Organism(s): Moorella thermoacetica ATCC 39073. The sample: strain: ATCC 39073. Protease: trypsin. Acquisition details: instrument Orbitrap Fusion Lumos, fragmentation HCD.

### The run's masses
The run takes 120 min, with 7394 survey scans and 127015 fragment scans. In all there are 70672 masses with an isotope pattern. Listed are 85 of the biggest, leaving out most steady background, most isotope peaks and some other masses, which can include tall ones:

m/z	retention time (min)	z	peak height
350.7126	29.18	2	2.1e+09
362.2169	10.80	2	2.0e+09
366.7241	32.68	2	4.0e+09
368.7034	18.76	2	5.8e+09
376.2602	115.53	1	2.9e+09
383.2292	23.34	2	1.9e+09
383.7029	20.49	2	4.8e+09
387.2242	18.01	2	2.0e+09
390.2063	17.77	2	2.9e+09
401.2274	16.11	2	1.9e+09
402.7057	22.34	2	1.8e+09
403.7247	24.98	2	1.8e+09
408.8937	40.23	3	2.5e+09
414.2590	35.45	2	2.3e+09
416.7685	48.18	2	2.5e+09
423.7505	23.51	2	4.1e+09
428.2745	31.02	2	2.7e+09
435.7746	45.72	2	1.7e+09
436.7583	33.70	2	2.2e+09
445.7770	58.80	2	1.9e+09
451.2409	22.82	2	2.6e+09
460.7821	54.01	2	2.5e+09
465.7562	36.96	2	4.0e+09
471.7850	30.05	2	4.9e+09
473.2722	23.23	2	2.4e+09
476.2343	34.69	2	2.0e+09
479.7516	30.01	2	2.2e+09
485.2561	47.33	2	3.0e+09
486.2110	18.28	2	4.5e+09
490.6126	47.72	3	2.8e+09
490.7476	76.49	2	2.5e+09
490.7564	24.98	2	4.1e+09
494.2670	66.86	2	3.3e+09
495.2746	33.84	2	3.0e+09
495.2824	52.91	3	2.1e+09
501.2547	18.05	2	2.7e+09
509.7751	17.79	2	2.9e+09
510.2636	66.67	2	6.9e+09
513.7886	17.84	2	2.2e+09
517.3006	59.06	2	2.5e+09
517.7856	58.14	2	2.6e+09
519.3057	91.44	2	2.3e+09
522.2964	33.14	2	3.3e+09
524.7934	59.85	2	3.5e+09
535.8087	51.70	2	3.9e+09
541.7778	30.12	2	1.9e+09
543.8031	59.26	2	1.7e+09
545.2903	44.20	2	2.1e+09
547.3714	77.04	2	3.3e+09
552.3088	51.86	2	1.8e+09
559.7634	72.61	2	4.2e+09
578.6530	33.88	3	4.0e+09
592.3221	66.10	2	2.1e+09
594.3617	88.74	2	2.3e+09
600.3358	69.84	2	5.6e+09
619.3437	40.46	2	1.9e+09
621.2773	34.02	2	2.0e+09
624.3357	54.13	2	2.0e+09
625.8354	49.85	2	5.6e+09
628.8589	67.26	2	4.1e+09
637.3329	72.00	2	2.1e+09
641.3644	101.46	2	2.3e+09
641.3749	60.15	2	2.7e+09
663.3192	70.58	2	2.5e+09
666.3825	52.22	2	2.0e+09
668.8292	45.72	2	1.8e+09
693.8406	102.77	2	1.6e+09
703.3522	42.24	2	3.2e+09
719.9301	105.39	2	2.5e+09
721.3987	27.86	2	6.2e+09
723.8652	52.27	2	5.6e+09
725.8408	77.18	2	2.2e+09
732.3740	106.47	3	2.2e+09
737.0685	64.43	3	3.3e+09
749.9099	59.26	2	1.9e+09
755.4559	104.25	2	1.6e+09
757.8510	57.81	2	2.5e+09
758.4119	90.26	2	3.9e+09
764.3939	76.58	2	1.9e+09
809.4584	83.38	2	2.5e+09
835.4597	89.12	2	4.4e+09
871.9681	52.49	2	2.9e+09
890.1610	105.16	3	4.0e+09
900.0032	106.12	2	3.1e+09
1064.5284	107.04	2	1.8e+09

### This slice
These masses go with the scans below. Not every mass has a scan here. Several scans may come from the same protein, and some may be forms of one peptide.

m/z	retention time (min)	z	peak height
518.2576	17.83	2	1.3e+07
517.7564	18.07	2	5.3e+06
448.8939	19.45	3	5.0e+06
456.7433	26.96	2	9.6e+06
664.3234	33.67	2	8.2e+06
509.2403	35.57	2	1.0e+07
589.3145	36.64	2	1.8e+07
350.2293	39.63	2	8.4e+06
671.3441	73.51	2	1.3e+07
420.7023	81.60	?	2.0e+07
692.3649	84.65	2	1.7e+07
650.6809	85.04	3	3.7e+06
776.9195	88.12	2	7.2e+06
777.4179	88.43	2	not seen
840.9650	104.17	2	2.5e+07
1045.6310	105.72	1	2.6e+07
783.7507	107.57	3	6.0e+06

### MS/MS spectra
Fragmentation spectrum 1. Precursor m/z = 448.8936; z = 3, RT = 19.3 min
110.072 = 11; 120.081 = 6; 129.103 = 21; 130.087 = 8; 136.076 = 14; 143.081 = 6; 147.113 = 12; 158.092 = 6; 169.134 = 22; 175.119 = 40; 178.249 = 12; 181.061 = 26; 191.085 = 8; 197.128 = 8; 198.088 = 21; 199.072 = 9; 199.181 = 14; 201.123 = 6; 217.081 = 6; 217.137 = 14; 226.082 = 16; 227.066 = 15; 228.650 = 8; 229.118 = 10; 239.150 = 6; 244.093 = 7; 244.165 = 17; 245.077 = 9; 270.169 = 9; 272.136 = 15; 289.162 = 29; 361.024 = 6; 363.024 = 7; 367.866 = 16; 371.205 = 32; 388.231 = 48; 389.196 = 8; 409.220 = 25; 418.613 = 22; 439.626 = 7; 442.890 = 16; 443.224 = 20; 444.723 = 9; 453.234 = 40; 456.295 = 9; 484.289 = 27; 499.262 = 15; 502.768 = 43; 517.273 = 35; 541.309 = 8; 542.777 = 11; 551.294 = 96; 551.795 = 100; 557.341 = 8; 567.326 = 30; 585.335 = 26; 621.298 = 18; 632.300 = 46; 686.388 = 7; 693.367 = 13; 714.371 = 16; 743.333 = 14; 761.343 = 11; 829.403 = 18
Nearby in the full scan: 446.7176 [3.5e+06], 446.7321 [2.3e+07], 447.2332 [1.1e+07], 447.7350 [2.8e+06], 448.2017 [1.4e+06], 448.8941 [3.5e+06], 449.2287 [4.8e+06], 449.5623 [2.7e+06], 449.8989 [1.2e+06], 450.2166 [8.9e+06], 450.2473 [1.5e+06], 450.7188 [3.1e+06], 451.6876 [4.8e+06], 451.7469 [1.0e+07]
Fragment matches: 175.12 -> y1; 409.22 -> y3; 621.30 -> y5; 453.23 -> y7 2+; 502.77 -> y8 2+; 551.29 -> y9 2+; 367.87 -> y9 3+; 244.09 -> b2; 158.09 -> y1-NH3; 444.72 -> y7-NH3 2+; 542.78 -> y9-NH3 2+; 226.08 -> b2-H2O; 227.07 -> b2-NH3; 442.89 -> prec-H2O 3+; 693.37 -> PVQRPD internal; 136.08 -> immonium Y; 443.22 -> prec-H2O 3+ M+1; 551.80 -> y9 2+ M+1
First choice: QDPVQRPDAYR, probability 99%
Protein: S-methyl-5-thioribose kinase (mtnK, A0A1J5JLA0, Neomoorella thermoacetica)
Another precursor seems to contribute: VRDLTEDEVNR, 3+, precursor 449.23. Ions: 289.16 -> y2; 371.21 -> b3; 388.23 -> y3; 484.29 -> b4; 517.27 -> y4; 585.34 -> b5; 632.30 -> y5; 761.34 -> y6; 829.40 -> b7

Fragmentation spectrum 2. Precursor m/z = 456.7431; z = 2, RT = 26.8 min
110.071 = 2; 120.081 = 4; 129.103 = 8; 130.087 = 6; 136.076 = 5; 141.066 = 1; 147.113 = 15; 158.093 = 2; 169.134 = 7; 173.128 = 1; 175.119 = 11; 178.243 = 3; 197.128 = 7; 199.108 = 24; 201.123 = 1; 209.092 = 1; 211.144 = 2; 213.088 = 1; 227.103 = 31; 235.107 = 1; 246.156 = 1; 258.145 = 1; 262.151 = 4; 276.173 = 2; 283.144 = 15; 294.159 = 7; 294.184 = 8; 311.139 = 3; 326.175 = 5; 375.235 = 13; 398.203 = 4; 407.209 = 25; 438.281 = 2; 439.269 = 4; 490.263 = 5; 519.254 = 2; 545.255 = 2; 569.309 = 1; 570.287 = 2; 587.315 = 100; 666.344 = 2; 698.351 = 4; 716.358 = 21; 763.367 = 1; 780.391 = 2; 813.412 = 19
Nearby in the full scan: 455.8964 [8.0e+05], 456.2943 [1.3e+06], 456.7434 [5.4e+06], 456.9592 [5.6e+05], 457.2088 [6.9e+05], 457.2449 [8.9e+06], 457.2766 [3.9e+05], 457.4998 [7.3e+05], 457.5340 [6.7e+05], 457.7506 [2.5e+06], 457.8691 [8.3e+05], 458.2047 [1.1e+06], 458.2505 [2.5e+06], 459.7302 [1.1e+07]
Fragment matches: 175.12 -> y1; 262.15 -> y2; 375.24 -> y3; 490.26 -> y4; 587.32 -> y5; 294.16 -> y5 2+; 716.36 -> y6; 813.41 -> y7; 407.21 -> y7 2+; 197.13 -> b2; 326.18 -> b3; 158.09 -> y1-NH3; 569.31 -> y5-H2O; 570.29 -> y5-NH3; 698.35 -> y6-H2O; 398.20 -> y7-H2O 2+; 169.13 -> a2; 173.13 -> LS-CO internal; 199.11 -> PE-CO internal; 201.12 -> LS internal; 209.09 -> PE-H2O internal; 213.09 -> PD internal; 227.10 -> PE internal
First choice: VPEPDLSR, probability 99%
Protein: S-methyl-5-thioribose kinase (mtnK, A0A1J5JLA0, Neomoorella thermoacetica)

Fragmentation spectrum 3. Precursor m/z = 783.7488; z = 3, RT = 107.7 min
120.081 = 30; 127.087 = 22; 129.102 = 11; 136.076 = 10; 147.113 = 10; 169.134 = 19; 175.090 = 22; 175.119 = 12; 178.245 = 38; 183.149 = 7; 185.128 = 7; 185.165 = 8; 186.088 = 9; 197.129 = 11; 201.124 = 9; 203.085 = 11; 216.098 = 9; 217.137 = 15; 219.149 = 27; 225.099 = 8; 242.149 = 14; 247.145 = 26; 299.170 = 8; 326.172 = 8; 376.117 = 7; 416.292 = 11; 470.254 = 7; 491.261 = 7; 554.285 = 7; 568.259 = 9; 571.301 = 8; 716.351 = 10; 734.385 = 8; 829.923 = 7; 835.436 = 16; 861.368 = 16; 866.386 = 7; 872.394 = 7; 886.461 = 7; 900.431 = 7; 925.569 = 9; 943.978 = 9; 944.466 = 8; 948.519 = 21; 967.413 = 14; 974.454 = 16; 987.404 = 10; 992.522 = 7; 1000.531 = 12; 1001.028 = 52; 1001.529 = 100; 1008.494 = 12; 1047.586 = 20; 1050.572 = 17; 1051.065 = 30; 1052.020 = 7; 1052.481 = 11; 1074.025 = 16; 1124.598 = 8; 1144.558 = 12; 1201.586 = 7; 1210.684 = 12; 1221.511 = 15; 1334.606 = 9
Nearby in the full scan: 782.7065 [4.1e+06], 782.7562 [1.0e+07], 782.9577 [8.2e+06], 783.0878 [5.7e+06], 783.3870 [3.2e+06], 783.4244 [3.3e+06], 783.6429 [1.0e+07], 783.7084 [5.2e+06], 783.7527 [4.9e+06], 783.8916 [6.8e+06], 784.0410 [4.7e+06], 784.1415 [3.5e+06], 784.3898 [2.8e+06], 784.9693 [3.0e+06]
Fragment matches: 734.39 -> y6; 835.44 -> y7; 948.52 -> y8; 1047.59 -> y9; 225.10 -> b2; 861.37 -> b8; 974.45 -> b9; 1201.59 -> b11; 247.15 -> y2-H2O; 120.08 -> immonium F
First choice: SHFSSISDIINVVLTSRPEVF isolated at M+2, probability 90%
Protein: S-methyl-5-thioribose kinase (mtnK, A0A1J5JLA0, Neomoorella thermoacetica)

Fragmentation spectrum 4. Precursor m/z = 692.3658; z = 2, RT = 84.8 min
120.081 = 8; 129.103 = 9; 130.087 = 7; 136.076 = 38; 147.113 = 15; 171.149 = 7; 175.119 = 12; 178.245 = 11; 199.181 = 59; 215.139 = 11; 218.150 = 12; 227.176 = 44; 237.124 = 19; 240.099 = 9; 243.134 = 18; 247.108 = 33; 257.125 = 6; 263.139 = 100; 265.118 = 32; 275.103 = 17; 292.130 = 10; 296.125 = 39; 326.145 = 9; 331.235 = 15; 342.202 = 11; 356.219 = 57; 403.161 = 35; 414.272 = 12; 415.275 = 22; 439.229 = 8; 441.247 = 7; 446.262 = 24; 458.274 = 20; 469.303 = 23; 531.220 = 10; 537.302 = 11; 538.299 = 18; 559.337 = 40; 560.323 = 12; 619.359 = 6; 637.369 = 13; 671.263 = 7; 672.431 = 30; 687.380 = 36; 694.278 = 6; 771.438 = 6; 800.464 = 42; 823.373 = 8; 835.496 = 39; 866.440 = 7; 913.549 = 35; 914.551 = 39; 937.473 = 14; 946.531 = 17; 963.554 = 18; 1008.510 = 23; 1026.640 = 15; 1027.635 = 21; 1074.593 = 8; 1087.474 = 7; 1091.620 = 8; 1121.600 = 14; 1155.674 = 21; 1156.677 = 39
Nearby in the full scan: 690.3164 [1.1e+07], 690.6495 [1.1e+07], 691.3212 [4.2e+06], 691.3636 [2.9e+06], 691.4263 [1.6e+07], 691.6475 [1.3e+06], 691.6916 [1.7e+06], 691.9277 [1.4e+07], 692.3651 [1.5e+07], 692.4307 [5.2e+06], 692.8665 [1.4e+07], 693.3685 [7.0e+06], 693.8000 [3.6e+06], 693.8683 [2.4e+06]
Fragment matches: 147.11 -> y1; 218.15 -> y2; 331.24 -> y3; 446.26 -> y4; 672.43 -> y6; 835.50 -> y7; 963.55 -> y8; 1091.62 -> y9; 129.10 -> y1-H2O; 130.09 -> y1-NH3; 946.53 -> y8-NH3; 1074.59 -> y9-NH3; 537.30 -> y9-H2O 2+; 275.10 -> b2-H2O; 403.16 -> b3-H2O; 531.22 -> b4-H2O; 694.28 -> b5-H2O; 265.12 -> a2; 342.20 -> LLD internal; 136.08 -> immonium Y
First choice: EYQQYLLDLAK, probability 90%
Protein: S-methyl-5-thioribose kinase (mtnK, A0A1J5JLA0, Neomoorella thermoacetica)
Another precursor seems to contribute: IIEILLQTPSVR, 2+, precursor 691.42. Ions: 175.12 -> y1; 227.18 -> b2; 356.22 -> b3; 458.27 -> y4; 469.30 -> b4; 687.38 -> y6; 800.46 -> y7; 913.55 -> y8; 1026.64 -> y9; 1155.67 -> y10

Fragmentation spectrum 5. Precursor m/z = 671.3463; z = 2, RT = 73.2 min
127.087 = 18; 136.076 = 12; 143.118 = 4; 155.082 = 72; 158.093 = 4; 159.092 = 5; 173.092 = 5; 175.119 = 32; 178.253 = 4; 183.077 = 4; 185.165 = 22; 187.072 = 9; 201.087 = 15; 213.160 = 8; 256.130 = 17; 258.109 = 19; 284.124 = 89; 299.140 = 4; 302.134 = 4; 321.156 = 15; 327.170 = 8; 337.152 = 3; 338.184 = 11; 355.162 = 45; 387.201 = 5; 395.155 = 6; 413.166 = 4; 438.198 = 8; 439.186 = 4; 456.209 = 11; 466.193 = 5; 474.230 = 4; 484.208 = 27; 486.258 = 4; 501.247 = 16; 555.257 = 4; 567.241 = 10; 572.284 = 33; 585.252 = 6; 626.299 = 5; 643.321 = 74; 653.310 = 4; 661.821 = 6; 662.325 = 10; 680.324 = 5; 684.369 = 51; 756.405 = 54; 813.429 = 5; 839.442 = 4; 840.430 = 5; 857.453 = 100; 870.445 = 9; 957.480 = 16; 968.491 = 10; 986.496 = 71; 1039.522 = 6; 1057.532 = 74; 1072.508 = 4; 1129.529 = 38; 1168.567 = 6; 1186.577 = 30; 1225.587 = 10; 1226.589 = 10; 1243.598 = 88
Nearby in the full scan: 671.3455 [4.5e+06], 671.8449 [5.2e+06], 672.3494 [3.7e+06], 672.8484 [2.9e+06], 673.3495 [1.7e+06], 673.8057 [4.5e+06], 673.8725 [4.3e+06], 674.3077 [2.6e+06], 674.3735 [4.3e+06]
Fragment matches: 175.12 -> y1; 387.20 -> y3; 474.23 -> y4; 684.37 -> y6; 870.45 -> y7; 957.48 -> y8; 1072.51 -> y9; 1129.53 -> y10; 213.16 -> b2; 158.09 -> y1-NH3; 185.17 -> a2; 159.09 -> immonium W
First choice: LVGDSWPLSPDR, probability 99%
Protein: S-methyl-5-thioribose kinase (mtnK, A0A1J5JLA0, Neomoorella thermoacetica)

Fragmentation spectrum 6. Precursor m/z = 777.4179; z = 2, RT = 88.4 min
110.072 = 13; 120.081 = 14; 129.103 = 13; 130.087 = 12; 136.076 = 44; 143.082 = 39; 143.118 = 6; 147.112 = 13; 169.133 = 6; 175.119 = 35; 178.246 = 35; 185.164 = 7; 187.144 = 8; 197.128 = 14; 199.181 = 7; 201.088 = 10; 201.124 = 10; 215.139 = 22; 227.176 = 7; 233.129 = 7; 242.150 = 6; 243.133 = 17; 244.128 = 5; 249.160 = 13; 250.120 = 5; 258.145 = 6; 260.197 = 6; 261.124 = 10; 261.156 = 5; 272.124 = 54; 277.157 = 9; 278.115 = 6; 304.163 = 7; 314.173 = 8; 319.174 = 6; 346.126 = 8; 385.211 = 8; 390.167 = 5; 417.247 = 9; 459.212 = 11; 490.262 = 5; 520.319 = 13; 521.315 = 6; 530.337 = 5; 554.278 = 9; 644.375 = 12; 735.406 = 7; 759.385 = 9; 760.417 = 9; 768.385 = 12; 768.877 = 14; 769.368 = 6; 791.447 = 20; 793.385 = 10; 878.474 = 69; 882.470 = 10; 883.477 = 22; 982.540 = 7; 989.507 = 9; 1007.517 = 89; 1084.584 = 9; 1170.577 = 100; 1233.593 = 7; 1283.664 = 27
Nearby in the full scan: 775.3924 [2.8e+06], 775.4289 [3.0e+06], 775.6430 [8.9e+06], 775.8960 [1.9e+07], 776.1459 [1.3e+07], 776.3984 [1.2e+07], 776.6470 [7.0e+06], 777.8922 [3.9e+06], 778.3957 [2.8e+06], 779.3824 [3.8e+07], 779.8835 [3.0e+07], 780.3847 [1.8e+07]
Fragment matches: 147.11 -> y1; 260.20 -> y2; 520.32 -> y4; 735.41 -> y6; 882.47 -> y7; 215.14 -> b2; 459.21 -> b4; 129.10 -> y1-H2O; 130.09 -> y1-NH3; 197.13 -> b2-H2O; 554.28 -> b5-H2O; 187.14 -> a2; 120.08 -> immonium F; 136.08 -> immonium Y; 883.48 -> y7 M+1
First choice: ITEDLVFTNPYIK isolated at M+1, probability 95%
Protein: S-methyl-5-thioribose kinase (mtnK, A0A1J5JLA0, Neomoorella thermoacetica)

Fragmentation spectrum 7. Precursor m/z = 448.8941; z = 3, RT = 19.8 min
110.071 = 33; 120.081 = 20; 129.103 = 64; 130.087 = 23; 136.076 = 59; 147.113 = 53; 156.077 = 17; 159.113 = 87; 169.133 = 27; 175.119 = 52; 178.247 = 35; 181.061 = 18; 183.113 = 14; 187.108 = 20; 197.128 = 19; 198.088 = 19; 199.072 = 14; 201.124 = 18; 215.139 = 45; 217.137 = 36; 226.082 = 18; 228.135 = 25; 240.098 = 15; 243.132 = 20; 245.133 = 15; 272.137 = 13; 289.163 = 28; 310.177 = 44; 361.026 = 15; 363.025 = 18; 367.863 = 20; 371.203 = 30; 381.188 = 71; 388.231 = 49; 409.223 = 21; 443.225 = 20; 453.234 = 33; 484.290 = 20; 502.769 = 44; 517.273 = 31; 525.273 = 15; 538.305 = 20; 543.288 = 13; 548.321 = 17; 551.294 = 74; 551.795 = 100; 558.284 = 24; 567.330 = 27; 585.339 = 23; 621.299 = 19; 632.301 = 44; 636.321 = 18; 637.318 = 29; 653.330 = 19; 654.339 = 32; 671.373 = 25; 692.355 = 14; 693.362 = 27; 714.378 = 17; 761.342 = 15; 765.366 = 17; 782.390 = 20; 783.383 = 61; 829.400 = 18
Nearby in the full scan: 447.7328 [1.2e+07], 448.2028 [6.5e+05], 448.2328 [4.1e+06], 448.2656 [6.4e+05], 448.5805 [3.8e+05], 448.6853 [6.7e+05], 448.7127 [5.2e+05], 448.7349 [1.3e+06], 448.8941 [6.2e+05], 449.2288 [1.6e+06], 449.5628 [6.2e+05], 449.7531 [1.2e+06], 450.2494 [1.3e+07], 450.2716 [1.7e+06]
The same precursor as scan 1. The peaks in common include that scan's y1, y3, y5, y7 2+, y8 2+, y9 2+ and y9 3+.
Fragment matches: 175.12 -> y1; 409.22 -> y3; 621.30 -> y5; 453.23 -> y7 2+; 502.77 -> y8 2+; 551.29 -> y9 2+; 367.86 -> y9 3+; 226.08 -> b2-H2O; 136.08 -> immonium Y; 551.80 -> y9 2+ M+1
First choice: QDPVQRPDAYR, probability 99%
Protein: S-methyl-5-thioribose kinase (mtnK, A0A1J5JLA0, Neomoorella thermoacetica)
Another precursor seems to contribute: VRDLTEDEVNR, 3+, precursor 449.23. Ions: 289.16 -> y2; 371.20 -> b3; 388.23 -> y3; 484.29 -> b4; 517.27 -> y4; 585.34 -> b5; 632.30 -> y5; 714.38 -> b6; 761.34 -> y6; 829.40 -> b7

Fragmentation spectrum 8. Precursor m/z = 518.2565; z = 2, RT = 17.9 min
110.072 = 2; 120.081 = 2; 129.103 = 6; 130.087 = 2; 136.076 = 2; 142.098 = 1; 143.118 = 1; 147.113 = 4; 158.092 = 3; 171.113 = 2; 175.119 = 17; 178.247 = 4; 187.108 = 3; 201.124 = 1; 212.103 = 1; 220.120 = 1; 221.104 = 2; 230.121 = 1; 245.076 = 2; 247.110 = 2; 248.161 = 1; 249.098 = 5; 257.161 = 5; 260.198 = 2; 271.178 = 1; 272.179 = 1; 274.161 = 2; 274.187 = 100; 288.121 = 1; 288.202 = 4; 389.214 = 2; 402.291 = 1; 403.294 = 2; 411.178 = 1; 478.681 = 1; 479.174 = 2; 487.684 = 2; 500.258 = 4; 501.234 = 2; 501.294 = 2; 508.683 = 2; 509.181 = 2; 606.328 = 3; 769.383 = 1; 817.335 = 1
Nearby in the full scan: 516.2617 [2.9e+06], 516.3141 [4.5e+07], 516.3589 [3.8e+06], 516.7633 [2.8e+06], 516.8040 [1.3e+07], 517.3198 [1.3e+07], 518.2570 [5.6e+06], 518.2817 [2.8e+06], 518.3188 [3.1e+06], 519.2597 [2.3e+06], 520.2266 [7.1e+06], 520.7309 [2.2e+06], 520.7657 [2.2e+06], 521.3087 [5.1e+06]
Fragment matches: 147.11 -> y1; 248.16 -> y2; 606.33 -> y5; 769.38 -> y6; 129.10 -> y1-H2O; 130.09 -> y1-NH3; 249.10 -> b2-NH3; 411.18 -> b3-H2O; 110.07 -> immonium H; 120.08 -> immonium F; 136.08 -> immonium Y
First choice: QHYPNFTK isolated at M+1, probability 80%
Protein: S-methyl-5-thioribose kinase (mtnK, A0A1J5JLA0, Neomoorella thermoacetica), if the peptide is right

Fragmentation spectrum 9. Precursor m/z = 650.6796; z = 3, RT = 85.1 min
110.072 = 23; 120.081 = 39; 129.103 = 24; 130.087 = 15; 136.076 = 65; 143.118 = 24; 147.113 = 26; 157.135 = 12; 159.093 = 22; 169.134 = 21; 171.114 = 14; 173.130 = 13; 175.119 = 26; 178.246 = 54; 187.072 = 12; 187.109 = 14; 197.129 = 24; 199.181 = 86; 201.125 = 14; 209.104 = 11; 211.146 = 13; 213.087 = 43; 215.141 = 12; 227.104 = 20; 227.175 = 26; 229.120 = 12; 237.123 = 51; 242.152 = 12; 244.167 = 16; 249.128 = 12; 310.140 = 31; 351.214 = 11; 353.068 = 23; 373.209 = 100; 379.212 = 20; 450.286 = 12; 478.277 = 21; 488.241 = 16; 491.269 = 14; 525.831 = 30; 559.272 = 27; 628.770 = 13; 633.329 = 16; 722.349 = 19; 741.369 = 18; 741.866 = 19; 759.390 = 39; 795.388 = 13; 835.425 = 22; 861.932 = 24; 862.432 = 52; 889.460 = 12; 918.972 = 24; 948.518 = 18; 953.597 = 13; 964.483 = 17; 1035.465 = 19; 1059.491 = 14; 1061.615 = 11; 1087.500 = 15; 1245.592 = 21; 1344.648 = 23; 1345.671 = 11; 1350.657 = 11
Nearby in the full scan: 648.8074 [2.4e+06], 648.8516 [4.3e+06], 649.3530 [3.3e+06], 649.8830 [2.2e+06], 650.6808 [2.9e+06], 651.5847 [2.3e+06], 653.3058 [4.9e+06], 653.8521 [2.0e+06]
Fragment matches: 147.11 -> y1; 373.21 -> y3; 187.11 -> y3 2+; 488.24 -> y4; 559.27 -> y5; 759.39 -> y7; 1245.59 -> y11; 1344.65 -> y12; 741.37 -> y13 2+; 861.93 -> y16 2+; 227.18 -> b2; 948.52 -> b9; 1061.62 -> b10; 129.10 -> y1-H2O; 130.09 -> y1-NH3; 199.18 -> a2; 242.15 -> GLA internal; 379.21 -> GLAH internal; 110.07 -> immonium H; 741.87 -> y13 2+ M+1; 862.43 -> y16 2+ M+1
First choice: IIGLAHVEDLESIADPEK isolated at M+1, probability 99%
Protein: S-methyl-5-thioribose kinase (mtnK, A0A1J5JLA0, Neomoorella thermoacetica)

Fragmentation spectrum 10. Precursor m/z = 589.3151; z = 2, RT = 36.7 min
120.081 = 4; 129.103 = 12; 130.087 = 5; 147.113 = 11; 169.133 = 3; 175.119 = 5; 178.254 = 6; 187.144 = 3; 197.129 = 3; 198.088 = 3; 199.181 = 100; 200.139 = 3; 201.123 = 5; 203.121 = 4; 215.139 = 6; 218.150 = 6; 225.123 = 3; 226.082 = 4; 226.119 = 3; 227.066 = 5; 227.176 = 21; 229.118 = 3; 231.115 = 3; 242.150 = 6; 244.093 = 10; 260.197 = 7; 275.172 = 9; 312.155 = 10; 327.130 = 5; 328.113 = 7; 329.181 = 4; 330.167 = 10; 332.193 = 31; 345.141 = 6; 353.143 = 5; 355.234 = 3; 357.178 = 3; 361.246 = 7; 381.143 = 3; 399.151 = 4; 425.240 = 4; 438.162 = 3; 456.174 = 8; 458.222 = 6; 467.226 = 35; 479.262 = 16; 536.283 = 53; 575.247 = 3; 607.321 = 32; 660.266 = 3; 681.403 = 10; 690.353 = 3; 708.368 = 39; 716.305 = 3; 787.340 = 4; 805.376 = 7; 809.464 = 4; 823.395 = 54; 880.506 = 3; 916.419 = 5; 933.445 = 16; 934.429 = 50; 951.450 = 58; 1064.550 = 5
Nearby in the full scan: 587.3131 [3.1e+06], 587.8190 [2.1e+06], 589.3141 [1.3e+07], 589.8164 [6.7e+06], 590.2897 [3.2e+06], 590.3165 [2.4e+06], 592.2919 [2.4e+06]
Fragment matches: 147.11 -> y1; 218.15 -> y2; 275.17 -> y3; 332.19 -> y4; 479.26 -> y5; 536.28 -> y6; 607.32 -> y7; 708.37 -> y8; 823.40 -> y9; 951.45 -> y10; 227.18 -> b2; 355.23 -> b3; 129.10 -> y1-H2O; 130.09 -> y1-NH3; 200.14 -> y2-H2O; 201.12 -> y2-NH3; 690.35 -> y8-H2O; 933.45 -> y10-H2O; 934.43 -> y10-NH3; 467.23 -> y10-H2O 2+; 199.18 -> a2; 242.15 -> IQ internal; 244.09 -> QD internal; 327.13 -> QDT-H2O internal; 345.14 -> QDT internal; 357.18 -> IQD internal; 458.22 -> IQDT internal; 120.08 -> immonium F
First choice: LIQDTAGFGGAK, probability 99%
Protein: S-methyl-5-thioribose kinase (mtnK, A0A1J5JLA0, Neomoorella thermoacetica)

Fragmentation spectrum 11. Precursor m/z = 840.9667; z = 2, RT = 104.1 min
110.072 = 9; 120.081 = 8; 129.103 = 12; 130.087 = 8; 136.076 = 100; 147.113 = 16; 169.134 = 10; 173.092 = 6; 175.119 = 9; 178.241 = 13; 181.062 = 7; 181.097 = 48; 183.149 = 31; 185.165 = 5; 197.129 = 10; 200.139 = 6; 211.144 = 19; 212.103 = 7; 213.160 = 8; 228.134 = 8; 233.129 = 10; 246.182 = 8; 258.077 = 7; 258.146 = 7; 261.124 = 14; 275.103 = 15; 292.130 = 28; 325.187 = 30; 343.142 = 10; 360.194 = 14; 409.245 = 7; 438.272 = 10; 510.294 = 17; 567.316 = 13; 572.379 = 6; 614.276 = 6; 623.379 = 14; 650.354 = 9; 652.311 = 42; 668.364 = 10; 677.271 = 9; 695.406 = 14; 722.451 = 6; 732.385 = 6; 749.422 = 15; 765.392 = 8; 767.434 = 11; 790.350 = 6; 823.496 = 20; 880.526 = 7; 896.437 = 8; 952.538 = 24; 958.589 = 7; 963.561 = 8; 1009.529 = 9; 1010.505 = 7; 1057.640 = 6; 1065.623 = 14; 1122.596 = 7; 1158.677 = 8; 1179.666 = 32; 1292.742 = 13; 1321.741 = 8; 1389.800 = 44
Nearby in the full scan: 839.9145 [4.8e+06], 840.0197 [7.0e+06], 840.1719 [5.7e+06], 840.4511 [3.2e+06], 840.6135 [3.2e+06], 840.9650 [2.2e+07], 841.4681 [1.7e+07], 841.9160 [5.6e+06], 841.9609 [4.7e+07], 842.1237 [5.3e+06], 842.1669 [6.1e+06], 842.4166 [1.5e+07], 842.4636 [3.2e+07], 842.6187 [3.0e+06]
Fragment matches: 147.11 -> y1; 246.18 -> y2; 409.25 -> y3; 510.29 -> y4; 623.38 -> y5; 722.45 -> y6; 823.50 -> y7; 952.54 -> y8; 1065.62 -> y9; 1179.67 -> y10; 1292.74 -> y11; 1389.80 -> y12; 695.41 -> y12 2+; 292.13 -> b2; 129.10 -> y1-H2O; 130.09 -> y1-NH3; 275.10 -> b2-NH3; 183.15 -> PL-CO internal; 185.17 -> VI-CO internal; 200.14 -> LN-CO internal; 211.14 -> PL internal; 213.16 -> VI internal; 228.13 -> LN internal; 325.19 -> PLN internal; 438.27 -> PLNL internal; 567.32 -> PLNLE internal; 668.36 -> PLNLET internal; 136.08 -> immonium Y
First choice: YQPLNLETVITYVK, probability 99%
Protein: S-methyl-5-thioribose kinase (mtnK, A0A1J5JLA0, Neomoorella thermoacetica)

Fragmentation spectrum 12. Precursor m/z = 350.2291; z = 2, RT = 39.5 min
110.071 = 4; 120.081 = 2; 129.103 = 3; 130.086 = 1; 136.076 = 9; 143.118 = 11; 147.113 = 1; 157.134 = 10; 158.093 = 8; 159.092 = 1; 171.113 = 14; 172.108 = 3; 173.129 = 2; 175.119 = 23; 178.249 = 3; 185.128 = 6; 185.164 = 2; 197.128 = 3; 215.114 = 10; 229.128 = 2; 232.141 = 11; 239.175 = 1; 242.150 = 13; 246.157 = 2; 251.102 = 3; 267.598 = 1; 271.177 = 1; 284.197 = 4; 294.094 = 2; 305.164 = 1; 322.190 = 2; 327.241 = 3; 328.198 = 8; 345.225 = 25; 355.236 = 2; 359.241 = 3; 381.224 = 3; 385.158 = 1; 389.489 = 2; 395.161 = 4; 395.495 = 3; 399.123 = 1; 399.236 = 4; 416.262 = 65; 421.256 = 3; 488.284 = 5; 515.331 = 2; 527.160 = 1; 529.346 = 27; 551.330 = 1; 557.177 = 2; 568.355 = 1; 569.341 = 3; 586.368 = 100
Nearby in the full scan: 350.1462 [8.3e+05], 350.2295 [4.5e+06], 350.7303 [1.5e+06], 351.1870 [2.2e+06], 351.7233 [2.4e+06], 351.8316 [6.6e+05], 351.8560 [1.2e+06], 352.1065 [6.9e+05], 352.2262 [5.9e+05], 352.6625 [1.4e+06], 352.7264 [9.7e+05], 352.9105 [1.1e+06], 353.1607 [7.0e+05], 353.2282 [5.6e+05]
Fragment matches: 175.12 -> y1; 232.14 -> y2; 345.23 -> y3; 416.26 -> y4; 529.35 -> y5; 586.37 -> y6; 171.11 -> b2; 284.20 -> b3; 355.24 -> b4; 158.09 -> y1-NH3; 215.11 -> y2-NH3; 328.20 -> y3-NH3; 399.24 -> y4-NH3; 569.34 -> y6-NH3; 143.12 -> a2; 327.24 -> a4; 157.13 -> LA-CO internal; 185.13 -> LA internal; 242.15 -> GLA internal
First choice: LGLAIGR, probability 90%
Protein: S-methyl-5-thioribose kinase (mtnK, A0A1J5JLA0, Neomoorella thermoacetica)

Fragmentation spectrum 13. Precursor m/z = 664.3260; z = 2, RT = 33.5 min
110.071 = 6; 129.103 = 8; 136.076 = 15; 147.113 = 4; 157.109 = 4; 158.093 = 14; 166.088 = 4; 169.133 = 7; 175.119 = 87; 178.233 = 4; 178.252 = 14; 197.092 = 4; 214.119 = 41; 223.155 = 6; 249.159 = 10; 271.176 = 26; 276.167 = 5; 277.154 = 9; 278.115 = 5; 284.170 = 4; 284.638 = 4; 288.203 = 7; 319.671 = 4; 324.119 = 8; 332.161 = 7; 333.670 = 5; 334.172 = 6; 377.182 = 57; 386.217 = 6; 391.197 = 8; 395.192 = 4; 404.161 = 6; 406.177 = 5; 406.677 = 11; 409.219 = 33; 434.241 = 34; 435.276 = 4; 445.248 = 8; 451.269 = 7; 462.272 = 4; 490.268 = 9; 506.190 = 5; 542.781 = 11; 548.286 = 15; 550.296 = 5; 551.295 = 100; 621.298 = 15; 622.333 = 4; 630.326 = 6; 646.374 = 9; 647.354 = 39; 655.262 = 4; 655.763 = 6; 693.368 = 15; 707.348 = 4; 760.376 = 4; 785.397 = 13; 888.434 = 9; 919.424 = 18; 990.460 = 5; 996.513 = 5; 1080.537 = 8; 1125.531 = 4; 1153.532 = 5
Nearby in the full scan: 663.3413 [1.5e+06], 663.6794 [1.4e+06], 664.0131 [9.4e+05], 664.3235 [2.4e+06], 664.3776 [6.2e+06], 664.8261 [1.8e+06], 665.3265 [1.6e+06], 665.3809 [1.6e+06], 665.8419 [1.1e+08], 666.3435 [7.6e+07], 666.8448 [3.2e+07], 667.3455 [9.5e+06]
Against scan 1, the neutral mass is about 17.02 Da lighter. The peaks in common include scan 1's y1, y3, y5 and y9 2+.
Fragment matches: 175.12 -> y1; 409.22 -> y3; 621.30 -> y5; 551.30 -> y9 2+; 324.12 -> b3; 707.35 -> b6; 919.42 -> b8; 990.46 -> b9; 1153.53 -> b10; 157.11 -> y1-H2O; 158.09 -> y1-NH3; 760.38 -> y6-NH3; 888.43 -> y7-NH3; 542.78 -> y9-NH3 2+; 1125.53 -> a10; 693.37 -> PVQRPD internal; 136.08 -> immonium Y
First choice: [-17.0265]-QDPVQRPDAYR, probability 99%
Protein: S-methyl-5-thioribose kinase (mtnK, A0A1J5JLA0, Neomoorella thermoacetica)

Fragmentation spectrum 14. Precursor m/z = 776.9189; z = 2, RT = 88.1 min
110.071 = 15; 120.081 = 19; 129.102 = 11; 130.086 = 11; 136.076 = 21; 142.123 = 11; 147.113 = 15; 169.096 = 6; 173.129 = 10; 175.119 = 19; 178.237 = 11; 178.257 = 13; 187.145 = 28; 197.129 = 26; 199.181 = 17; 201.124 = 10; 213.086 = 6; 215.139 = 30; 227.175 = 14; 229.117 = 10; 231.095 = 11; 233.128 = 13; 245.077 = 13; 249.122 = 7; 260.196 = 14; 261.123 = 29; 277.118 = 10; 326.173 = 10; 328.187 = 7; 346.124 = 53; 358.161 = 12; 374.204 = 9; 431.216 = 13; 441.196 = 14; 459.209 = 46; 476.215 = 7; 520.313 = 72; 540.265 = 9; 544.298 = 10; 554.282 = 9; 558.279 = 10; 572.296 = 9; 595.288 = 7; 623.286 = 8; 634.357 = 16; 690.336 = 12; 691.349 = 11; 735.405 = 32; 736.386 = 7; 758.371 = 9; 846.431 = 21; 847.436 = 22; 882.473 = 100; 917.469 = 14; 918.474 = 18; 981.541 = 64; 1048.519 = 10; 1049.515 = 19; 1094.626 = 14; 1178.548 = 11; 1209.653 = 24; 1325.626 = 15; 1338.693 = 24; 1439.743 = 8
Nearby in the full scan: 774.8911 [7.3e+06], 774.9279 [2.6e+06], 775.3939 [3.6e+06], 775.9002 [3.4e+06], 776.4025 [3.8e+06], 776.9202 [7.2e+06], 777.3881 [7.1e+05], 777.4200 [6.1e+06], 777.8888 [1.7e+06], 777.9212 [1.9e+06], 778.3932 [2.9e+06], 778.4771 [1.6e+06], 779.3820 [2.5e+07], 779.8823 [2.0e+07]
Fragment matches: 147.11 -> y1; 260.20 -> y2; 520.31 -> y4; 634.36 -> y5; 735.41 -> y6; 882.47 -> y7; 981.54 -> y8; 1094.63 -> y9; 1209.65 -> y10; 1338.69 -> y11; 1439.74 -> y12; 215.14 -> b2; 459.21 -> b4; 572.30 -> b5; 129.10 -> y1-H2O; 130.09 -> y1-NH3; 197.13 -> b2-H2O; 326.17 -> b3-H2O; 441.20 -> b4-H2O; 554.28 -> b5-H2O; 187.15 -> a2; 431.22 -> a4; 544.30 -> a5; 201.12 -> DL-CO internal; 229.12 -> DL internal; 233.13 -> PY-CO internal; 245.08 -> ED internal; 249.12 -> FT internal; 261.12 -> PY internal; 328.19 -> DLV internal; 346.12 -> TED internal; 358.16 -> EDL internal; 476.22 -> TNPY internal; 120.08 -> immonium F; 136.08 -> immonium Y
First choice: ITEDLVFTNPYIK, probability 99%
Protein: S-methyl-5-thioribose kinase (mtnK, A0A1J5JLA0, Neomoorella thermoacetica)

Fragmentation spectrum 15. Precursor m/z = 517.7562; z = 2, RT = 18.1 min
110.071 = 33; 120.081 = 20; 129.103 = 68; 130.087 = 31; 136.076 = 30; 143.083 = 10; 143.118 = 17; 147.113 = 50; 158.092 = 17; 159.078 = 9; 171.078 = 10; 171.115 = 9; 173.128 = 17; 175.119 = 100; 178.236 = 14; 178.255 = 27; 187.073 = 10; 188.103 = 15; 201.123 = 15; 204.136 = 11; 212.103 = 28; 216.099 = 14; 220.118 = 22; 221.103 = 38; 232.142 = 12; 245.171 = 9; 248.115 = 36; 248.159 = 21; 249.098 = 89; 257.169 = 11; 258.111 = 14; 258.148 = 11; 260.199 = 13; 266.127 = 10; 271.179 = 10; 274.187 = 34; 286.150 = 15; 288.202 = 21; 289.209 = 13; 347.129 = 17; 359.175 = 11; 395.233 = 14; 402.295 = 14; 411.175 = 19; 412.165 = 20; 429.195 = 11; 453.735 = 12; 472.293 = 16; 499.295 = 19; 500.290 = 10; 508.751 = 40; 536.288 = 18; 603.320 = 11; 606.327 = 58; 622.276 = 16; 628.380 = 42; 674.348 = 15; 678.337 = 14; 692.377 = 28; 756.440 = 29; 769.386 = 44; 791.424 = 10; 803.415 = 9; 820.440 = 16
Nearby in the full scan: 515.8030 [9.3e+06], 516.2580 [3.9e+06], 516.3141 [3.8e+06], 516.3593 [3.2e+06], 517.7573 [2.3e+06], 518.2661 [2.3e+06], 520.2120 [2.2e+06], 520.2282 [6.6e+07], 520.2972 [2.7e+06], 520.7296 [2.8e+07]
Fragment matches: 147.11 -> y1; 248.16 -> y2; 395.23 -> y3; 606.33 -> y5; 769.39 -> y6; 453.74 -> y7 2+; 266.13 -> b2; 429.20 -> b3; 129.10 -> y1-H2O; 130.09 -> y1-NH3; 248.12 -> b2-H2O; 249.10 -> b2-NH3; 411.18 -> b3-H2O; 412.17 -> b3-NH3; 622.28 -> b5-H2O; 508.75 -> prec-H2O 2+; 359.18 -> PNF internal; 110.07 -> immonium H; 120.08 -> immonium F; 136.08 -> immonium Y
First choice: QHYPNFTK, probability 99%
Protein: S-methyl-5-thioribose kinase (mtnK, A0A1J5JLA0, Neomoorella thermoacetica)

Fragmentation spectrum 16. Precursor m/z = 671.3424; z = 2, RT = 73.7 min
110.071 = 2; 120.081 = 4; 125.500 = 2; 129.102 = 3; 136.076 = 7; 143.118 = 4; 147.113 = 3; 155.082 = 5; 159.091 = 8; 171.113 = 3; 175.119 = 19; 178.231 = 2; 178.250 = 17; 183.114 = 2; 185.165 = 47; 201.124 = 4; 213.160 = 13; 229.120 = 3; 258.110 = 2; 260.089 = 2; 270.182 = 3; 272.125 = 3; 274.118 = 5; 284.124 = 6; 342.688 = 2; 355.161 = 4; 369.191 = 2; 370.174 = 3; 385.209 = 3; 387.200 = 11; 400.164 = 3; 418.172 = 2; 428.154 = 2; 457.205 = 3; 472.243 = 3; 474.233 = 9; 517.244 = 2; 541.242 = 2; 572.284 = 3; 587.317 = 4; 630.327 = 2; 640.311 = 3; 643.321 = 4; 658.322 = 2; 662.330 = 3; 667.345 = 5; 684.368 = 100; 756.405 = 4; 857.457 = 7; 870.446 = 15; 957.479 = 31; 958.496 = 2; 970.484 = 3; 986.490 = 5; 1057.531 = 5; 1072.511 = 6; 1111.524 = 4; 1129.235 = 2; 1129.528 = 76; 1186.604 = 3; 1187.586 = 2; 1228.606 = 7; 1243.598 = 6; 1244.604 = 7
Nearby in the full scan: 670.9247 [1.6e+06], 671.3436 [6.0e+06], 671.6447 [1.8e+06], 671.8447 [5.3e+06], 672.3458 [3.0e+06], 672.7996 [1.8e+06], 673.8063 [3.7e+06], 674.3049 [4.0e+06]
Same precursor as scan 5 and at about the same time. Shared peaks include that scan's y1, y3, y4, y6, y7, y8, y9 and y10.
Fragment matches: 175.12 -> y1; 387.20 -> y3; 474.23 -> y4; 587.32 -> y5; 684.37 -> y6; 342.69 -> y6 2+; 870.45 -> y7; 957.48 -> y8; 1072.51 -> y9; 1129.53 -> y10; 1228.61 -> y11; 213.16 -> b2; 270.18 -> b3; 385.21 -> b4; 472.24 -> b5; 658.32 -> b6; 369.19 -> y3-H2O; 370.17 -> y3-NH3; 457.21 -> y4-NH3; 667.35 -> y6-NH3; 1111.52 -> y10-H2O; 640.31 -> b6-H2O; 185.17 -> a2; 630.33 -> a6; 183.11 -> LS-H2O internal; 201.12 -> LS internal; 260.09 -> GDS internal; 272.13 -> VGD internal; 274.12 -> SW internal; 159.09 -> immonium W
First choice: LVGDSWPLSPDR, probability 99%
Protein: S-methyl-5-thioribose kinase (mtnK, A0A1J5JLA0, Neomoorella thermoacetica)

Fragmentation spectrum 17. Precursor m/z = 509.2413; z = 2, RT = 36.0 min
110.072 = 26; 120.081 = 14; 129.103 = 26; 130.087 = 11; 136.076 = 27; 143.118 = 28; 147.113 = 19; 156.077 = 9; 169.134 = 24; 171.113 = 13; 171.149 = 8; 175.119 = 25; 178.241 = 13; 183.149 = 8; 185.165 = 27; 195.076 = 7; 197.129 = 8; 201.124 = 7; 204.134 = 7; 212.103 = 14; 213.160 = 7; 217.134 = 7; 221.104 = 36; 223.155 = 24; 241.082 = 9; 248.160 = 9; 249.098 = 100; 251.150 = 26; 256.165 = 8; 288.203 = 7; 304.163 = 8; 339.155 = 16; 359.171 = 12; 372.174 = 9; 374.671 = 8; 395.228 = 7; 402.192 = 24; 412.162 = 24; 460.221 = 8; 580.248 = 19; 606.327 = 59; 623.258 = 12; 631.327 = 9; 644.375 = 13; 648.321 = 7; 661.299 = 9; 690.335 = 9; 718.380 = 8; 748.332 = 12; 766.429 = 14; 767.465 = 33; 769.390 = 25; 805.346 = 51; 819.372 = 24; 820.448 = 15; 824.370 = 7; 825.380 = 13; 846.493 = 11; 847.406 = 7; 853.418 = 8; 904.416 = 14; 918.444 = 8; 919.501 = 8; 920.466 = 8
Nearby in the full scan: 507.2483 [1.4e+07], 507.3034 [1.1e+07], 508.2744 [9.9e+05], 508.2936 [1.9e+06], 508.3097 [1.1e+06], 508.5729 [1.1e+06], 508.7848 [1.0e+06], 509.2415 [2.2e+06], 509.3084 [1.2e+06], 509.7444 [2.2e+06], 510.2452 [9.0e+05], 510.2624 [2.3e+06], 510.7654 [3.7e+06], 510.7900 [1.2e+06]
Against scan 15, the neutral mass is about 17.03 Da lighter. The peaks in common include scan 15's y1, y2, y3, y5 and y6. Shifted by that mass: that scan's b2 to 249.10, b3 to 412.16.
Fragment matches: 147.11 -> y1; 248.16 -> y2; 395.23 -> y3; 606.33 -> y5; 769.39 -> y6; 249.10 -> b2; 412.16 -> b3; 623.26 -> b5; 129.10 -> y1-H2O; 130.09 -> y1-NH3; 221.10 -> a2; 359.17 -> PNF internal; 460.22 -> PNFT internal; 110.07 -> immonium H; 120.08 -> immonium F; 136.08 -> immonium Y
First choice: [-17.0265]-QHYPNFTK, probability 99%
Protein: S-methyl-5-thioribose kinase (mtnK, A0A1J5JLA0, Neomoorella thermoacetica)

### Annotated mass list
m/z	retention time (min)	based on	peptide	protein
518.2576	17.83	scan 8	QHYPNFTK isolated at M+1 (uncertain)	mtnK, if the peptide is right
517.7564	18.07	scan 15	QHYPNFTK	mtnK
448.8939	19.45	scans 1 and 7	QDPVQRPDAYR	mtnK
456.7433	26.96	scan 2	VPEPDLSR	mtnK
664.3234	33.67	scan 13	[-17.0265]-QDPVQRPDAYR	mtnK
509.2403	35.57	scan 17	[-17.0265]-QHYPNFTK	mtnK
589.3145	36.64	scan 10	LIQDTAGFGGAK	mtnK
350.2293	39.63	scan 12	LGLAIGR	mtnK
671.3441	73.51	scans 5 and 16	LVGDSWPLSPDR	mtnK
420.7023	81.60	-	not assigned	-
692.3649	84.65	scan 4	EYQQYLLDLAK	mtnK
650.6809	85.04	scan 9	IIGLAHVEDLESIADPEK isolated at M+1	mtnK
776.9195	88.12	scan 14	ITEDLVFTNPYIK	mtnK
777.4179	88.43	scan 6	ITEDLVFTNPYIK isolated at M+1	mtnK
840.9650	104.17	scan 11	YQPLNLETVITYVK	mtnK
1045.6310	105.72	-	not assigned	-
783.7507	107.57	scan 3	SHFSSISDIINVVLTSRPEVF isolated at M+2	mtnK

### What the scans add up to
- Scans 1, 2, 3, 4, 5, 6, 7, 9, 10, 11, 12, 13, 14, 15, 16 and 17: 11 peptides of S-methyl-5-thioribose kinase (mtnK, A0A1J5JLA0, Neomoorella thermoacetica). These scans cover residues 10-31, 83-94, 145-152, 190-202, 304-314, 331-341, 348-359, 364-381, 388-394 and 401-421 of its 421 residues. Scan 8 may belong here too.